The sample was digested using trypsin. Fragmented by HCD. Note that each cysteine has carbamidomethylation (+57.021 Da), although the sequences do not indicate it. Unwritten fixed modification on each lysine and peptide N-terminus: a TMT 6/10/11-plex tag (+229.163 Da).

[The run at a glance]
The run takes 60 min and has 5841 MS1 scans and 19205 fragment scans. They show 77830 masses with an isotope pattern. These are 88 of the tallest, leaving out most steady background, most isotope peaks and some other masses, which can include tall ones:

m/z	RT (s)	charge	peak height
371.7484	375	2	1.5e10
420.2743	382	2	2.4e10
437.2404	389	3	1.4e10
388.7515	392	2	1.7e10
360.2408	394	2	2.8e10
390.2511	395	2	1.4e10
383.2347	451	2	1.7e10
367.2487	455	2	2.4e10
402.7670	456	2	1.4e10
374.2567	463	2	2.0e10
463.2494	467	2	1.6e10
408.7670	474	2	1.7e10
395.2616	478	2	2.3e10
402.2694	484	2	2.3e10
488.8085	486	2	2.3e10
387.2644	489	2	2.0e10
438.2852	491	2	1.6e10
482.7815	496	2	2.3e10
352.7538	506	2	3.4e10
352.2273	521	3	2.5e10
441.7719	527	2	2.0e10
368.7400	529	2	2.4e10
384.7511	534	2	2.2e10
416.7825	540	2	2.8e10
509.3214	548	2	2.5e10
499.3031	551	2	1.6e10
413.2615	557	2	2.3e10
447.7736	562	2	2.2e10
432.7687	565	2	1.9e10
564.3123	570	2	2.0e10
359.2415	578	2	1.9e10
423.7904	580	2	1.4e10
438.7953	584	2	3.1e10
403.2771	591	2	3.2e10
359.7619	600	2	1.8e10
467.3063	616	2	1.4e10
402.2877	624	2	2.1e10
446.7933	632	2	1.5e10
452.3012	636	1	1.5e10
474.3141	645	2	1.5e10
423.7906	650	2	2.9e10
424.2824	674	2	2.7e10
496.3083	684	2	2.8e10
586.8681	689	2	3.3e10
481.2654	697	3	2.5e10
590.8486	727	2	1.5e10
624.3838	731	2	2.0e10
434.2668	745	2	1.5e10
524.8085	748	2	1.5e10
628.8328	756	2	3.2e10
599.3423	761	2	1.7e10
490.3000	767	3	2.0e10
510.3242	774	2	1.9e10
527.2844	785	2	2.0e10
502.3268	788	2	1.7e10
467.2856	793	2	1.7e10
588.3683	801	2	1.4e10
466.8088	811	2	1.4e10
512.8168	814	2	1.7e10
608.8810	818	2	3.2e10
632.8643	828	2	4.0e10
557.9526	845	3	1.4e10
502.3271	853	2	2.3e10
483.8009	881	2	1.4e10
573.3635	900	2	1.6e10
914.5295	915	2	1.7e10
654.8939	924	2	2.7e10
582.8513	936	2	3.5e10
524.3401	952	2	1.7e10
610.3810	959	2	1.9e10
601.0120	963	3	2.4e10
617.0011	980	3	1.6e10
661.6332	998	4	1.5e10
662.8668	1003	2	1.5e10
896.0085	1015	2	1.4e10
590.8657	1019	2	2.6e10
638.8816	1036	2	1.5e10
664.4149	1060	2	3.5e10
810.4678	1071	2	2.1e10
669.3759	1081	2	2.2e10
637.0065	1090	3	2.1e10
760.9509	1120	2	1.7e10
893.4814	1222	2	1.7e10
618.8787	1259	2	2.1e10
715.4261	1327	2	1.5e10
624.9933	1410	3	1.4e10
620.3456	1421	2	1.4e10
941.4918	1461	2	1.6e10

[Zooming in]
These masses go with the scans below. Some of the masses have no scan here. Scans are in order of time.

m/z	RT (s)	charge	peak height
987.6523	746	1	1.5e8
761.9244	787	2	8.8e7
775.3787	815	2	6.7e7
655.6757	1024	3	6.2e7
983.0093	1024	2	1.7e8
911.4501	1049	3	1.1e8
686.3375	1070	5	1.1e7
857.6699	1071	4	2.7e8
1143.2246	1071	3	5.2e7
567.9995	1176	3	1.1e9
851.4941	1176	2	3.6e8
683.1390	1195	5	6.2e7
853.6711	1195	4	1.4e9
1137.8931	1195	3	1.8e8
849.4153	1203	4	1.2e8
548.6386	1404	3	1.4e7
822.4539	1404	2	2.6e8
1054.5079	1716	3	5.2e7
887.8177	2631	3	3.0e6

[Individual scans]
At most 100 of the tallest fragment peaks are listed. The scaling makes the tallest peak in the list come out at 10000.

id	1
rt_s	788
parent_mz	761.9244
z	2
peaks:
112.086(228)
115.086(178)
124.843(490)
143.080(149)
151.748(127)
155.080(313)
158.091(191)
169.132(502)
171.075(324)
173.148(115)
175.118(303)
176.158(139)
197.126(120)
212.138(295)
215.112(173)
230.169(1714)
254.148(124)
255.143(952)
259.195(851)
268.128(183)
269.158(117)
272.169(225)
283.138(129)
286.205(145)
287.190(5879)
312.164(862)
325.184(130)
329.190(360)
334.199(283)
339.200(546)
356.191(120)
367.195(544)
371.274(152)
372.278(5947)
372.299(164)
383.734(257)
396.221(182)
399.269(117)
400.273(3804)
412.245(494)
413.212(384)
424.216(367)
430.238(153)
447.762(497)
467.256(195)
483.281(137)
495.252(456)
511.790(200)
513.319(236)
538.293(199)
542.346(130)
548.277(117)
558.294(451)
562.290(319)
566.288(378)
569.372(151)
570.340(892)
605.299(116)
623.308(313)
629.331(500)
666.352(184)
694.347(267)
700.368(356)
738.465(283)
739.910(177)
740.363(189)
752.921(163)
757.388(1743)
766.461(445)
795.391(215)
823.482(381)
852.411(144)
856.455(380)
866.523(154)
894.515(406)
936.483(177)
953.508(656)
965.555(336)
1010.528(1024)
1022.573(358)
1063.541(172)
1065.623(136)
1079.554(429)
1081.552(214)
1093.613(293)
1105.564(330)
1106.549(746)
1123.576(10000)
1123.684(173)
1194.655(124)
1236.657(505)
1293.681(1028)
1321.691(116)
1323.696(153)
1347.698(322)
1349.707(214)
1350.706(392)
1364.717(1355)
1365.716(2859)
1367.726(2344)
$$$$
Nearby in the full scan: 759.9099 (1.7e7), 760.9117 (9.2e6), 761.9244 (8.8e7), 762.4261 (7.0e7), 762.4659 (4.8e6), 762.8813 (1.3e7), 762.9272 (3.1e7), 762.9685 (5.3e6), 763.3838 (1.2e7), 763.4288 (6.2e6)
Match: GIP(ox)GPVGAAGATGPR (confidence 0.90)
What each peak is: Imm-R-NH3 at 112.086, internal-AA-CO at 115.086, internal-AA at 143.080, internal-GP at 155.080, y1-NH3 at 158.091, internal-PV-CO at 169.132, internal-P(ox)G at 171.075, y1 at 175.118, internal-PV at 197.126, intact tag at 230.169, internal-GPV at 254.148, y2-NH3 at 255.143, a1 at 259.195, internal-P(ox)GP at 268.128, y2 at 272.169, b1 at 287.190, y3-NH3 at 312.164, internal-PVGA at 325.184, y3 at 329.190, internal-P(ox)GPV at 367.195, a2 at 372.278, internal-PVGAA at 396.221, b2 at 400.273, y4-NH3 at 413.212, internal-P(ox)GPVG at 424.216, y4 at 430.238, internal-P(ox)GPVGA at 495.252, b3 at 513.319, a4 at 542.346, y6 at 558.294, y13^2+ at 562.290, b4 at 570.340, y7 at 629.331, y8 at 700.368, a6 at 738.465, y9-NH3 at 740.363, precursor-H2O^2+ at 752.921, y9 at 757.388, b6 at 766.461, b7 at 823.482, y10 at 856.455, a8 at 866.523, b8 at 894.515, y11-NH3 at 936.483, y11 at 953.508, b9 at 965.555, y12 at 1010.528, b10 at 1022.573, a11 at 1065.623, b11 at 1093.613, y13-H2O at 1105.564, y13-NH3 at 1106.549, y13 at 1123.576, b12 at 1194.655, y14 at 1236.657

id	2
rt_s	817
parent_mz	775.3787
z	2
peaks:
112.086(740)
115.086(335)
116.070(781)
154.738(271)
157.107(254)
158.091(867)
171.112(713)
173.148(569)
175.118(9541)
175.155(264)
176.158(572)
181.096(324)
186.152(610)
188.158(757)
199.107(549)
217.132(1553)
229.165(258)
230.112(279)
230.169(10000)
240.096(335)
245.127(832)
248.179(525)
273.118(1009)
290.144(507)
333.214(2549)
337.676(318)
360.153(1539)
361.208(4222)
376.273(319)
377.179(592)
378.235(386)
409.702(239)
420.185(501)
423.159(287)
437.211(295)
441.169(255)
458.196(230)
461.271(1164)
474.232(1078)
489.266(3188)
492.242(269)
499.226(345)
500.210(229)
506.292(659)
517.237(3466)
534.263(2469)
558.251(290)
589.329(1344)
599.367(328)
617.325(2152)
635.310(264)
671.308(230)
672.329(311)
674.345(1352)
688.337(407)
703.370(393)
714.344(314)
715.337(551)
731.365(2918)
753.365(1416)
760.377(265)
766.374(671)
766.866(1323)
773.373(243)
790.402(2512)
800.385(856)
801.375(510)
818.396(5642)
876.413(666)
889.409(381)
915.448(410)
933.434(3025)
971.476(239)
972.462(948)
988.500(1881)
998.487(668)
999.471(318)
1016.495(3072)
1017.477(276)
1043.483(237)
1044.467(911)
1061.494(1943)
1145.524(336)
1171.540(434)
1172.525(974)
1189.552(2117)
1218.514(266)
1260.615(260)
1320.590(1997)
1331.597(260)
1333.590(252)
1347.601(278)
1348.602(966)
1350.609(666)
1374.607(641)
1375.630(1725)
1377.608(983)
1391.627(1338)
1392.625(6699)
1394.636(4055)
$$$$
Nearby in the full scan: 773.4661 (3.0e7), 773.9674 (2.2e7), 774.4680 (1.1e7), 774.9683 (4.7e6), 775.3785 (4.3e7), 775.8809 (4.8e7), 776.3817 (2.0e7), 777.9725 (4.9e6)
Match: MQQGGSPTPFDR (confidence 0.99)
What each peak is: Imm-R-NH3 at 112.086, y1-H2O at 157.107, y1-NH3 at 158.091, internal-PT-CO at 171.112, y1 at 175.118, internal-PT-H2O at 181.096, internal-PT at 199.107, internal-PF-CO at 217.132, intact tag at 230.169, internal-PF at 245.127, y2-NH3 at 273.118, y2 at 290.144, a1 at 333.214, internal-PFD at 360.153, b1 at 361.208, y3-NH3 at 420.185, y3 at 437.211, a2 at 461.271, b2 at 489.266, y4-NH3 at 517.237, y4 at 534.263, internal-PTPFD at 558.251, a3 at 589.329, b3 at 617.325, y5 at 635.310, b4 at 674.345, a5 at 703.370, b5-NH3 at 714.344, y6-NH3 at 715.337, b5 at 731.365, precursor-H2O^2+ at 766.374, precursor-NH3^2+ at 766.866, a6 at 790.402, b6-H2O at 800.385, b6-NH3 at 801.375, b6 at 818.396, y8 at 876.413, b7 at 915.448, y9 at 933.434, a8 at 988.500, b8-H2O at 998.487, b8-NH3 at 999.471, b8 at 1016.495, y10-H2O at 1043.483, y10-NH3 at 1044.467, y10 at 1061.494, y11-H2O at 1171.540, y11-NH3 at 1172.525, y11 at 1189.552, b10 at 1260.615, b11 at 1375.630

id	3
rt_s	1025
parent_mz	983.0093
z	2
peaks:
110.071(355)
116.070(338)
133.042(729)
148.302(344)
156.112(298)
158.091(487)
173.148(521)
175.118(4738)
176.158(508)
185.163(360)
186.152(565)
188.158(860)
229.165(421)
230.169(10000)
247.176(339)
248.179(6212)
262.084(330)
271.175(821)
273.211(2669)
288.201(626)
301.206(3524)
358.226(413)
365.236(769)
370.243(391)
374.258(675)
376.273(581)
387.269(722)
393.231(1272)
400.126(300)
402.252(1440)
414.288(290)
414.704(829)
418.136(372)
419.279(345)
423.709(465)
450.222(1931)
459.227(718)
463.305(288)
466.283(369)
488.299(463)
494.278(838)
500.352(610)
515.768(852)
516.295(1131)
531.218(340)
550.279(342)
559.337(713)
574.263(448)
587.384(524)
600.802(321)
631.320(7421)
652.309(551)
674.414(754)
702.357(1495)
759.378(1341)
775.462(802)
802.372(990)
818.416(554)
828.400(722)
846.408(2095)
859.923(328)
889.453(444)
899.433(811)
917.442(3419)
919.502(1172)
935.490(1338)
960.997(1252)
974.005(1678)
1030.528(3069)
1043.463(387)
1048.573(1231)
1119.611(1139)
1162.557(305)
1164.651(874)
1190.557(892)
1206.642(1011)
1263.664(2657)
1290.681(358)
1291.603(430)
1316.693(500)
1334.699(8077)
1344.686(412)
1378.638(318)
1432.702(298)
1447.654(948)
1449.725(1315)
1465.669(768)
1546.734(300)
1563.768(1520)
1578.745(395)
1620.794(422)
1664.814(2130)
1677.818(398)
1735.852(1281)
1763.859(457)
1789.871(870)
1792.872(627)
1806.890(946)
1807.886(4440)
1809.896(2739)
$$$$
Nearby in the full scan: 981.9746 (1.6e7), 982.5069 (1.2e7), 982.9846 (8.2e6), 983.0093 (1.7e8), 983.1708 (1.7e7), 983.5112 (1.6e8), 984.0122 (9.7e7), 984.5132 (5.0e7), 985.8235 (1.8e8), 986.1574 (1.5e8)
Match: ATNDAGSALCTSSIVIR (confidence 0.99)
What each peak is: Imm-C(cam) at 133.042, y1-NH3 at 158.091, y1 at 175.118, intact tag at 230.169, internal-CT at 262.084, y2-NH3 at 271.175, a1 at 273.211, y2 at 288.201, b1 at 301.206, y3-NH3 at 370.243, a2 at 374.258, y3 at 387.269, b2 at 402.252, a3 at 488.299, y4 at 500.352, b3 at 516.295, y5 at 587.384, b4 at 631.320, y6 at 674.414, b5 at 702.357, b6 at 759.378, y7 at 775.462, a7 at 818.416, b7-H2O at 828.400, b7 at 846.408, a8 at 889.453, b8-H2O at 899.433, b8 at 917.442, y8 at 935.490, precursor-H2O^2+ at 974.005, b9 at 1030.528, y9 at 1048.573, y10 at 1119.611, a10 at 1162.557, b10 at 1190.557, y11 at 1206.642, y12 at 1263.664, b11 at 1291.603, y13-H2O at 1316.693, y13 at 1334.699, b12 at 1378.638, y14-NH3 at 1432.702, b13-H2O at 1447.654, y14 at 1449.725, b13 at 1465.669, y15-NH3 at 1546.734, y15 at 1563.768, b14 at 1578.745, y16 at 1664.814, b15 at 1677.818

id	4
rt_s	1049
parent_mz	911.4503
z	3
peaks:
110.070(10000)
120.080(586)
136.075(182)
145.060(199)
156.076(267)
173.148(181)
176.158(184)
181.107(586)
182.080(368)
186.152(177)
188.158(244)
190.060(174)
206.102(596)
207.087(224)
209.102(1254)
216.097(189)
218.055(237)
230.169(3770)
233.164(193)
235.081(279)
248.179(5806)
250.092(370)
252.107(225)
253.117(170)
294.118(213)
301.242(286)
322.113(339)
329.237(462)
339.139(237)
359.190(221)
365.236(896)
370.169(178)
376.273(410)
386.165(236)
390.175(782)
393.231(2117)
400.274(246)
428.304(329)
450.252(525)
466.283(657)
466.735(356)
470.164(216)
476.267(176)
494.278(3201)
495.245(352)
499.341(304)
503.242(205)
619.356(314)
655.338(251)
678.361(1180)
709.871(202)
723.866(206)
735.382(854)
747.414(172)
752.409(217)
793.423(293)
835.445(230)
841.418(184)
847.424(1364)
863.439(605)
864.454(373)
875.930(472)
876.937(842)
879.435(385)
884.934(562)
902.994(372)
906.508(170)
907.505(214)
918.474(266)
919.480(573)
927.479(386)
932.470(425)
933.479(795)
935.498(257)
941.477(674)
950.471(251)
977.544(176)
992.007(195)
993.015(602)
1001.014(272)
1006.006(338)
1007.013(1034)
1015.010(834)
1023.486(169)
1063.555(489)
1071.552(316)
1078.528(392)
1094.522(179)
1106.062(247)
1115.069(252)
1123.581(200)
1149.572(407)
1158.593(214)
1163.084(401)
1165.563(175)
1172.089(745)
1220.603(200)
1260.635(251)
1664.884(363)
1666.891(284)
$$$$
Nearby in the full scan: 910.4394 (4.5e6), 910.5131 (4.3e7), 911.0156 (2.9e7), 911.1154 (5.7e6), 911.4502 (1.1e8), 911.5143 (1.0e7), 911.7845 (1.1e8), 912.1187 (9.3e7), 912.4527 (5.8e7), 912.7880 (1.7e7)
Match: no peptide assigned

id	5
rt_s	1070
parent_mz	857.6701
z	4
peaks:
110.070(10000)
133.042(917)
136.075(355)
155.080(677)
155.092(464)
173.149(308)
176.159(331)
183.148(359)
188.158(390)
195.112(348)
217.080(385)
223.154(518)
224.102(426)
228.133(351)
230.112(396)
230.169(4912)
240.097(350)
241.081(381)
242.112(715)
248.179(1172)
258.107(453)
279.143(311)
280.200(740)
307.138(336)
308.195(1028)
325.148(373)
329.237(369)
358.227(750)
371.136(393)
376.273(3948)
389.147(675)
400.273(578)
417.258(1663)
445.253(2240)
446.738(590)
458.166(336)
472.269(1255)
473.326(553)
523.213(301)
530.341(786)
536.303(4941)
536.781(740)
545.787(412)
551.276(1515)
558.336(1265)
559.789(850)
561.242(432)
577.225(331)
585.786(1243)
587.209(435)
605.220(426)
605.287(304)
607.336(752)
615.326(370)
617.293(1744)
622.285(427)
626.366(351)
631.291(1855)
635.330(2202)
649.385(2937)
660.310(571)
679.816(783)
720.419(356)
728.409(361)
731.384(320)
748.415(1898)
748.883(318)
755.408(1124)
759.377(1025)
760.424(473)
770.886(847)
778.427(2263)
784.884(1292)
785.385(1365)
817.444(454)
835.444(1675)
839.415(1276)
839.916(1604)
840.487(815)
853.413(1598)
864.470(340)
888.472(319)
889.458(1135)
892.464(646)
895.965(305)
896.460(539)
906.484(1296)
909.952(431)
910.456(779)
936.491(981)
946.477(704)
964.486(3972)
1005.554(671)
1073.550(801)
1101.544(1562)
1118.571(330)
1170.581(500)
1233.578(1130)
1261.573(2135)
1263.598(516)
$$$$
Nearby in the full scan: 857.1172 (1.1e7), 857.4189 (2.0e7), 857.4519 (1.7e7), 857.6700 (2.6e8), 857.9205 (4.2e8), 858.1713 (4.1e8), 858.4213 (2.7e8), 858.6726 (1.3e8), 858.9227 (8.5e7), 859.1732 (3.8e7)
Match: QNYLSEHCPPLHIPGSM(ox)SEVQELCK (confidence 0.98)
What each peak is: Imm-H at 110.070, Imm-C(cam) at 133.042, Imm-Y at 136.075, internal-PG at 155.080, internal-PP at 195.112, internal-SE at 217.080, internal-PGS-H2O at 224.102, internal-VQ at 228.133, internal-QE-CO at 230.112, intact tag at 230.169, internal-QE-H2O at 240.097, internal-PGS at 242.112, internal-QE at 258.107, internal-PPL at 308.195, b1 at 358.227, y1 at 376.273, internal-PGSM(ox) at 389.147, internal-PPLH at 445.253, b2 at 472.269, y2 at 536.303, b7^2+ at 551.276, internal-PPLHI at 558.336, internal-PGSM(ox)SE at 605.220, a3 at 607.336, b8-H2O^2+ at 622.285, b8^2+ at 631.291, b3 at 635.330, y3 at 649.385, b9^2+ at 679.816, a4 at 720.419, b4-NH3 at 731.384, b4 at 748.415, y4-H2O at 760.424, y4 at 778.427, b11^2+ at 784.884, b11^2+ isotope at 785.385, b5 at 835.444, b12^2+ at 853.413, y5-H2O at 888.472, y5-NH3 at 889.458, y5 at 906.484, b13^2+ at 909.952, b13^2+ isotope at 910.456, a6 at 936.491, b6-H2O at 946.477, b6 at 964.486, y6 at 1005.554, a7 at 1073.550, b7 at 1101.544, a8 at 1233.578, b8 at 1261.573

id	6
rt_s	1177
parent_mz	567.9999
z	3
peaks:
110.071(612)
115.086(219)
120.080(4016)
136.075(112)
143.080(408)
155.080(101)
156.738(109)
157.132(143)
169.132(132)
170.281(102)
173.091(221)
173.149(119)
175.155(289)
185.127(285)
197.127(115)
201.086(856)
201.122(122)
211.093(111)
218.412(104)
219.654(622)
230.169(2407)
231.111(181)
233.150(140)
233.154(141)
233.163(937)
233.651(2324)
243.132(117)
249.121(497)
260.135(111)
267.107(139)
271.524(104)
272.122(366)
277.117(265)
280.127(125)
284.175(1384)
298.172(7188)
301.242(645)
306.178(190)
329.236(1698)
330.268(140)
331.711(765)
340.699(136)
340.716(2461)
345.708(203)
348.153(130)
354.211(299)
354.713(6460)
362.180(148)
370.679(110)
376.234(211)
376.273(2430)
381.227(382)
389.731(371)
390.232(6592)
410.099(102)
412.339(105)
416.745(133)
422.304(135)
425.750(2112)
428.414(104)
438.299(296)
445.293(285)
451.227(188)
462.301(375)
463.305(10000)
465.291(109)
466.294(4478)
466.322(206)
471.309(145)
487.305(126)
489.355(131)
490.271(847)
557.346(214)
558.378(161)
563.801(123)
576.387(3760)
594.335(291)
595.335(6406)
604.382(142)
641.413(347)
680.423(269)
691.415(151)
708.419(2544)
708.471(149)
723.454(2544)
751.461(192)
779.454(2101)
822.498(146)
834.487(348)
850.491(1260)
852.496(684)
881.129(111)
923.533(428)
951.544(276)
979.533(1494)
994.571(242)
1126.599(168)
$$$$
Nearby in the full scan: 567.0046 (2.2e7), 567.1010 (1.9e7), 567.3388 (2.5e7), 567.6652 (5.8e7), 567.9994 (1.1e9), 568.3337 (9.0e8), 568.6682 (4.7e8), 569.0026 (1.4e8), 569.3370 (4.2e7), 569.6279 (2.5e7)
Match: VHELAAEFISK (confidence 0.99)
What each peak is: Imm-H at 110.071, internal-AA-CO at 115.086, Imm-F at 120.080, internal-AA at 143.080, internal-LA-CO at 157.132, internal-AE-CO at 173.091, internal-LA at 185.127, internal-AE at 201.086, internal-IS at 201.122, intact tag at 230.169, b2^2+ at 233.651, internal-EL at 243.132, internal-EF-CO at 249.121, internal-HE at 267.107, internal-AAE at 272.122, internal-EF at 277.117, b3^2+ at 298.172, a1 at 301.242, b1 at 329.236, b4-H2O^2+ at 345.708, internal-AEF at 348.153, b4^2+ at 354.713, y1 at 376.273, b5-H2O^2+ at 381.227, b5^2+ at 390.232, b6-H2O^2+ at 416.745, b6^2+ at 425.750, a2 at 438.299, y2-H2O at 445.293, internal-HELA at 451.227, y2 at 463.305, b2 at 466.294, b7^2+ at 490.271, y3-H2O at 558.378, b8^2+ at 563.801, y3 at 576.387, b3 at 595.335, a4 at 680.423, b4 at 708.419, y4 at 723.454, a5 at 751.461, b5 at 779.454, a6 at 822.498, y5-H2O at 834.487, b6 at 850.491, y5 at 852.496, y6 at 923.533, a7 at 951.544, b7 at 979.533, y7 at 994.571, b8 at 1126.599

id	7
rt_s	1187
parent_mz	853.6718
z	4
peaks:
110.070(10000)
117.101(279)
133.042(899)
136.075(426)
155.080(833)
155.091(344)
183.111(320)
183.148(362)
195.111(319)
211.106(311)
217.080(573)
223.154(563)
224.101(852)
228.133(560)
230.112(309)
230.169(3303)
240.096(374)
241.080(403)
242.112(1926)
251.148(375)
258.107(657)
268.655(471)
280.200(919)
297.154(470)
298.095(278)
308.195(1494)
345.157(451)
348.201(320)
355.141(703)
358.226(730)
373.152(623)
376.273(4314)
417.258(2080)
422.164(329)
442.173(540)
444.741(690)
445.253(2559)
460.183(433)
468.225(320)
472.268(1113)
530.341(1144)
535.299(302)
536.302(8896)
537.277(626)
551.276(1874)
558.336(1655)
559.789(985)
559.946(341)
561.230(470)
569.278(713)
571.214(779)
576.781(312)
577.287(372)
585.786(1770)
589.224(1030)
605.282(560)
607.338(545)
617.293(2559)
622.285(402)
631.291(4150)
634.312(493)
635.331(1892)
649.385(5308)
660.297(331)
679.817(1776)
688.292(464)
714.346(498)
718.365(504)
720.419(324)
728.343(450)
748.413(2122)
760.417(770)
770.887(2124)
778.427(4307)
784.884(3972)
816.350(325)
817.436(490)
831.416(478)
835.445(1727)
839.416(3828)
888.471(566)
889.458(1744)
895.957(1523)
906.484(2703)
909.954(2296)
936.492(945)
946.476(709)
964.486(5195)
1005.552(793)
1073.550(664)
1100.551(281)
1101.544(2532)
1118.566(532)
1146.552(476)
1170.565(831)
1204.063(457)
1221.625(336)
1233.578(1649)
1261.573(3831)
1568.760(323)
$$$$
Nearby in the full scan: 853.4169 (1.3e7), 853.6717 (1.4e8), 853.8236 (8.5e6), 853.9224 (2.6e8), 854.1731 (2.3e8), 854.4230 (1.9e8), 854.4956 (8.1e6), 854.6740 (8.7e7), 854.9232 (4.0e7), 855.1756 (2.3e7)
Compared with scan 5, this peptide measures about 15.99 Da lighter. Recurring here: scan 5's b11^2+, b13^2+, y1, y2, y3, y4, y5 and y6.
Match: QNYLSEHCPPLHIPGSMSEVQELCK (confidence 0.99)
What each peak is: Imm-H at 110.070, Imm-C(cam) at 133.042, Imm-Y at 136.075, internal-PG at 155.080, internal-PP at 195.111, internal-SE at 217.080, internal-LH-CO at 223.154, internal-PGS-H2O at 224.101, internal-VQ at 228.133, internal-QE-CO at 230.112, intact tag at 230.169, internal-QE-H2O at 240.096, internal-PGS at 242.112, internal-LH at 251.148, internal-QE at 258.107, y2^2+ at 268.655, internal-HC at 298.095, internal-PPL at 308.195, internal-PLH at 348.201, internal-CPP at 355.141, b1 at 358.226, internal-PGSM at 373.152, y1 at 376.273, y5-H2O^2+ at 444.741, internal-PPLH at 445.253, internal-PGSMS at 460.183, internal-CPPL at 468.225, b2 at 472.268, y2 at 536.302, b7^2+ at 551.276, internal-PPLHI at 558.336, b12^3+ at 569.278, internal-PGSMSE at 589.224, a3 at 607.338, b8-H2O^2+ at 622.285, b8^2+ at 631.291, b3 at 635.331, y3 at 649.385, b9^2+ at 679.817, a4 at 720.419, b10^2+ at 728.343, b4 at 748.413, y4-H2O at 760.417, y4 at 778.427, b11^2+ at 784.884, b5-H2O at 817.436, b5 at 835.445, y5-H2O at 888.471, y5-NH3 at 889.458, y5 at 906.484, b13^2+ at 909.954, a6 at 936.492, b6-H2O at 946.476, b6 at 964.486, y6 at 1005.552, a7 at 1073.550, b7 at 1101.544, b19^2+ at 1204.063, y8 at 1221.625, a8 at 1233.578, b8 at 1261.573, b11 at 1568.760

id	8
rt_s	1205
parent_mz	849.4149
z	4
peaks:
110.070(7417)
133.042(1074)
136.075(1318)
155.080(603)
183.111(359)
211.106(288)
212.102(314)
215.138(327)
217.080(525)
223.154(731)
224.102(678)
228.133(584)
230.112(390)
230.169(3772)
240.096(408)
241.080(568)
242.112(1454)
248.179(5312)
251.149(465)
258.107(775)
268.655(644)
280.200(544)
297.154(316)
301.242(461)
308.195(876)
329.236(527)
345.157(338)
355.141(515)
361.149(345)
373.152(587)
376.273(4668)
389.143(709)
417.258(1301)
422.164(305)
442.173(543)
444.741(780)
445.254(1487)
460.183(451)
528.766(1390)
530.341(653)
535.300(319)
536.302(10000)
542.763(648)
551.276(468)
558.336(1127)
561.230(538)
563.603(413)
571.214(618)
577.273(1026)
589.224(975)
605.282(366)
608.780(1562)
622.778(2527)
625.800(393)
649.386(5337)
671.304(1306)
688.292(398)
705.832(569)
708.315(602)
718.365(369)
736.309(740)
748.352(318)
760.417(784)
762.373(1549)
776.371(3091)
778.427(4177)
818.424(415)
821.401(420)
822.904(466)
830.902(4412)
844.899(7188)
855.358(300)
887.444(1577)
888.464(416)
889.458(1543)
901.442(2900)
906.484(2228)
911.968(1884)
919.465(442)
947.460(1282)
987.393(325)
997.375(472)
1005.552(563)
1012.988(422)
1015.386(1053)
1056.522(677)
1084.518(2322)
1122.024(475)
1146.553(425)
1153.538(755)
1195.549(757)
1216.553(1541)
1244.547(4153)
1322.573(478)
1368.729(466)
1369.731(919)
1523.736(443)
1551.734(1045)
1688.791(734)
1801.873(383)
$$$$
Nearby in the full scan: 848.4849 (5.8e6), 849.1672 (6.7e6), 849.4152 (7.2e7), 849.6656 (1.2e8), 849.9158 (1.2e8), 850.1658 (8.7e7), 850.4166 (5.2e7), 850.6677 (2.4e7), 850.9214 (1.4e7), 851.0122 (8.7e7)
Compared with scan 7, the neutral mass is about 17.03 Da lighter. Shared peaks include that scan's y1, y2, y2^2+, y3, y4, y5 and y6. Shifted by that mass, divided by the ion's charge: that scan's b5 to 818.424, b6 to 947.460, b7 to 1084.518, b7^2+ to 542.763, b8 to 1244.547.
Match: QN(-nh3)YLSEHCPPLHIPGSMSEVQELCK (confidence 0.50) / Q(-nh3)NYLSEHCPPLHIPGSMSEVQELCK (confidence 0.20)
Too few site-determining ions to place the modification firmly.
What each peak is (best match): Imm-H at 110.070, Imm-C(cam) at 133.042, Imm-Y at 136.075, internal-PG at 155.080, internal-SE at 217.080, internal-LH-CO at 223.154, internal-PGS-H2O at 224.102, internal-VQ at 228.133, internal-QE-CO at 230.112, intact tag at 230.169, internal-QE-H2O at 240.096, internal-PGS at 242.112, internal-LH at 251.149, internal-QE at 258.107, y2^2+ at 268.655, internal-PPL at 308.195, internal-CPP at 355.141, internal-PGSM at 373.152, y1 at 376.273, y5-H2O^2+ at 444.741, internal-PPLH at 445.254, internal-PGSMS at 460.183, y2 at 536.302, b7^2+ at 542.763, internal-PPLHI at 558.336, b12^3+ at 563.603, internal-PGSMSE at 589.224, b8^2+ at 622.778, y3 at 649.386, b9^2+ at 671.304, y4-H2O at 760.417, b11^2+ at 776.371, y4 at 778.427, b5 at 818.424, b12^2+ at 844.899, y5-NH3 at 889.458, b13^2+ at 901.442, y5 at 906.484, a6 at 919.465, b6 at 947.460, y6 at 1005.552, b16-H2O^2+ at 1012.988, a7 at 1056.522, b7 at 1084.518, b18-H2O^2+ at 1122.024, b19^2+ at 1195.549, a8 at 1216.553, b8 at 1244.547, a11 at 1523.736, b11 at 1551.734, b12 at 1688.791, b13 at 1801.873

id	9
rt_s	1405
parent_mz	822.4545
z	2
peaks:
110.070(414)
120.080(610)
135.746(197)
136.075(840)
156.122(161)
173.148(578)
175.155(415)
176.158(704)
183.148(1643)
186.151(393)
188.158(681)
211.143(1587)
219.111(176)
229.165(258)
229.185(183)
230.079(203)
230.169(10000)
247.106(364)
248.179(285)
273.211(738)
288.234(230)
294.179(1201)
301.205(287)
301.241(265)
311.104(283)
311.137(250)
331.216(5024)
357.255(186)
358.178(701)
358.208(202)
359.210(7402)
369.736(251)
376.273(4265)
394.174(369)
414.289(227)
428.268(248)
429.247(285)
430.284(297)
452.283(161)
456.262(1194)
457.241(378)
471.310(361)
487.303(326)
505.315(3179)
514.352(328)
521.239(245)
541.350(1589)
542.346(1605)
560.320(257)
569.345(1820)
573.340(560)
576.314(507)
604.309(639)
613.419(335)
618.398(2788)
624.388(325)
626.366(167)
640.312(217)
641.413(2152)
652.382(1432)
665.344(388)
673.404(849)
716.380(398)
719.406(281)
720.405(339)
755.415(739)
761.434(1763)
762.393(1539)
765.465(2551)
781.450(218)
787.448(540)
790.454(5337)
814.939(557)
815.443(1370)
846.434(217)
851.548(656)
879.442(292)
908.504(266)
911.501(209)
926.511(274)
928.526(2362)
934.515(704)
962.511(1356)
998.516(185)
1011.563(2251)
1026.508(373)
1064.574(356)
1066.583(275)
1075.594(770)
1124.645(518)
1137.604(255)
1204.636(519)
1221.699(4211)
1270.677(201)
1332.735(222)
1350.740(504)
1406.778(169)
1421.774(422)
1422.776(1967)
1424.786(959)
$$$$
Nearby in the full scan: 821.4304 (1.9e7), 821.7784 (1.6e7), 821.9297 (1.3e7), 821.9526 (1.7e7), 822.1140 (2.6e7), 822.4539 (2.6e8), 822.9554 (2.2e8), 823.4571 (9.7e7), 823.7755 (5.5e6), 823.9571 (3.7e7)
Match: EPLM(ox)YFIEK (confidence 0.99)
What each peak is: Imm-F at 120.080, Imm-Y at 136.075, intact tag at 230.169, a1 at 331.216, internal-PLM(ox) at 358.178, b1 at 359.210, y1 at 376.273, a2 at 428.268, b2 at 456.262, y2-H2O at 487.303, y2 at 505.315, internal-PLM(ox)Y at 521.239, a3 at 541.350, b3 at 569.345, y3 at 618.398, b4-CH4SO at 652.382, b4 at 716.380, y4 at 765.465, precursor-CH4SO^2+ at 790.454, b5-CH4SO at 815.443, b5 at 879.442, y5-NH3 at 911.501, y5 at 928.526, b6-CH4SO at 962.511, a6 at 998.516, y6-CH4SO at 1011.563, b6 at 1026.508, b7-CH4SO at 1075.594, y7-CH4SO at 1124.645, b8-CH4SO at 1204.636, y8-CH4SO at 1221.699

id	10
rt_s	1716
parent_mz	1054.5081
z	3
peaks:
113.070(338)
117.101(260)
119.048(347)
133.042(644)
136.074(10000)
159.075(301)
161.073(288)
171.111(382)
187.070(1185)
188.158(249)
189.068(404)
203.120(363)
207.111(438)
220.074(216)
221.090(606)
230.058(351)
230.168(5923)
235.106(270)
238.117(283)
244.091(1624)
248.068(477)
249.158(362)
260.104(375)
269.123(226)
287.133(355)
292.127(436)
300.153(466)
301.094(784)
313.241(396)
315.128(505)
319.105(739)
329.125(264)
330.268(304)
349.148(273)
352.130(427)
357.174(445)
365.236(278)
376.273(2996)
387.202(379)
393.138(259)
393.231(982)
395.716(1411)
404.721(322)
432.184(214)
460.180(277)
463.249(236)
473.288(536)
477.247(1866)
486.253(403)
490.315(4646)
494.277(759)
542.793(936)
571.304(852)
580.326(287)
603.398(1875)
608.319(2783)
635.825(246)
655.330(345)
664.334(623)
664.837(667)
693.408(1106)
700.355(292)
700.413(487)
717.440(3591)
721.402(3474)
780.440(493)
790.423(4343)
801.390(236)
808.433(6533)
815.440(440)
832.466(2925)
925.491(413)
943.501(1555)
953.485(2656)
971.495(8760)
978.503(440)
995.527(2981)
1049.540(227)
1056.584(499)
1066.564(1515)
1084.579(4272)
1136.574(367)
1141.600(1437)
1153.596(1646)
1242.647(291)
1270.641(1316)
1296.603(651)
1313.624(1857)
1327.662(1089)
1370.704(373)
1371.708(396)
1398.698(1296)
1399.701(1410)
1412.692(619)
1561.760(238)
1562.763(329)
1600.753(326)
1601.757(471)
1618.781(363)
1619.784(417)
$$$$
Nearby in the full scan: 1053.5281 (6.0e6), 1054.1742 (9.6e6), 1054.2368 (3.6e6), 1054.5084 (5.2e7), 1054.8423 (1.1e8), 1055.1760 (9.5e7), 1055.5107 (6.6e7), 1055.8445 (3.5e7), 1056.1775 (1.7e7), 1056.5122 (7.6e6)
Match: YTNLSYIGEGAYGMVCSAYDNLNK (confidence 0.99)
What each peak is: Imm-C(cam) at 133.042, Imm-Y at 136.074, internal-SA at 159.075, internal-GM-CO at 161.073, internal-IG at 171.111, internal-GE at 187.070, internal-GM at 189.068, internal-AY-CO at 207.111, internal-CS-CO at 220.074, internal-YG at 221.090, internal-CS-H2O at 230.058, intact tag at 230.168, internal-AY at 235.106, internal-GEG at 244.091, internal-CS at 248.068, internal-VC at 260.104, internal-GAY at 292.127, internal-IGE at 300.153, internal-CSA-H2O at 301.094, internal-GEGA at 315.128, internal-CSA at 319.105, internal-GAYG at 349.148, internal-YGM at 352.130, internal-IGEG at 357.174, a1 at 365.236, y1 at 376.273, internal-YDN at 393.138, b1 at 393.231, y2-NH3 at 473.288, y2 at 490.315, b2 at 494.277, a3 at 580.326, y3 at 603.398, b3 at 608.319, a4 at 693.408, y4-NH3 at 700.413, y4 at 717.440, b4 at 721.402, a5 at 780.440, b5-H2O at 790.423, b5 at 808.433, y5-NH3 at 815.440, y5 at 832.466, a6 at 943.501, b6-H2O at 953.485, b6 at 971.495, y6-NH3 at 978.503, y6 at 995.527, y7-NH3 at 1049.540, a7 at 1056.584, y7 at 1066.564, b7 at 1084.579, y8-NH3 at 1136.574, b8 at 1141.600, y8 at 1153.596, a9 at 1242.647, b9 at 1270.641, y9-NH3 at 1296.603, y9 at 1313.624, b10 at 1327.662, a11 at 1370.704, a11 isotope at 1371.708, b11 at 1398.698, b11 isotope at 1399.701, y10 at 1412.692, b12 at 1561.760, b12 isotope at 1562.763, y12 at 1600.753, b13-NH3 at 1601.757, b13 at 1618.781, b13 isotope at 1619.784

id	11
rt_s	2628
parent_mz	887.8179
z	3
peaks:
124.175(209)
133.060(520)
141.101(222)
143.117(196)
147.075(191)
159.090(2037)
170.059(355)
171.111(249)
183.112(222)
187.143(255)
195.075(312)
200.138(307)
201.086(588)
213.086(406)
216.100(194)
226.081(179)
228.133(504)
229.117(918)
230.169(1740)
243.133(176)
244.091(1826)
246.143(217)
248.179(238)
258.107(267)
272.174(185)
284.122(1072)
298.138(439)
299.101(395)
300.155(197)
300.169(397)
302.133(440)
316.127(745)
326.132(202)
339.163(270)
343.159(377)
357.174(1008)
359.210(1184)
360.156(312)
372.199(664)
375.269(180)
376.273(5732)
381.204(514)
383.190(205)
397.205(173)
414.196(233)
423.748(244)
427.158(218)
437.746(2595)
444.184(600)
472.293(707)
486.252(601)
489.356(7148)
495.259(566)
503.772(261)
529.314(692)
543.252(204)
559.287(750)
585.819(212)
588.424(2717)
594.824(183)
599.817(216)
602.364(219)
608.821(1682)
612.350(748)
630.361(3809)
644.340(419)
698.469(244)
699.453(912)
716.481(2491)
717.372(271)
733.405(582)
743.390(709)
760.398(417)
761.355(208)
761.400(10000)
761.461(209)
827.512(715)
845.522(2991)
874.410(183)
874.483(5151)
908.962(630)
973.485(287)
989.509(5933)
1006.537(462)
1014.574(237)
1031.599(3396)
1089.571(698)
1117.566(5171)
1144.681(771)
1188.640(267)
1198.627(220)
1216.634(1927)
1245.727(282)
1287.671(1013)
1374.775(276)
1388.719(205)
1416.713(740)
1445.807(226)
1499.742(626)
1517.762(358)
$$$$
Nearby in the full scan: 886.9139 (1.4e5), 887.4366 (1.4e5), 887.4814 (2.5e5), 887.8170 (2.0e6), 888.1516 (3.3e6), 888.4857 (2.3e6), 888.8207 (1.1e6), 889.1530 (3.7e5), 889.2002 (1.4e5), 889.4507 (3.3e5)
Match: unknown

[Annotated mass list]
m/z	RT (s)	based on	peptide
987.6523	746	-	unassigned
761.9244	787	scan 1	GIP(ox)GPVGAAGATGPR
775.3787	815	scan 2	MQQGGSPTPFDR
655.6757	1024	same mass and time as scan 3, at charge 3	ATNDAGSALCTSSIVIR
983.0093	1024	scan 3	ATNDAGSALCTSSIVIR
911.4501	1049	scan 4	unassigned
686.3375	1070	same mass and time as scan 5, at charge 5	QNYLSEHCPPLHIPGSM(ox)SEVQELCK
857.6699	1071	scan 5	QNYLSEHCPPLHIPGSM(ox)SEVQELCK
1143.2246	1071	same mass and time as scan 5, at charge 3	QNYLSEHCPPLHIPGSM(ox)SEVQELCK
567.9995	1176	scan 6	VHELAAEFISK
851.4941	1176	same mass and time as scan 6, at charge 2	VHELAAEFISK
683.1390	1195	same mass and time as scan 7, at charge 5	QNYLSEHCPPLHIPGSMSEVQELCK
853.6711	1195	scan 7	QNYLSEHCPPLHIPGSMSEVQELCK
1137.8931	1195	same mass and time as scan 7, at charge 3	QNYLSEHCPPLHIPGSMSEVQELCK
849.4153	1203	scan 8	QN(-nh3)YLSEHCPPLHIPGSMSEVQELCK (uncertain)
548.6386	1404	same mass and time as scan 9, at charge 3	EPLM(ox)YFIEK
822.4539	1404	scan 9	EPLM(ox)YFIEK
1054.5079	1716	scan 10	YTNLSYIGEGAYGMVCSAYDNLNK
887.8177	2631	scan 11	unassigned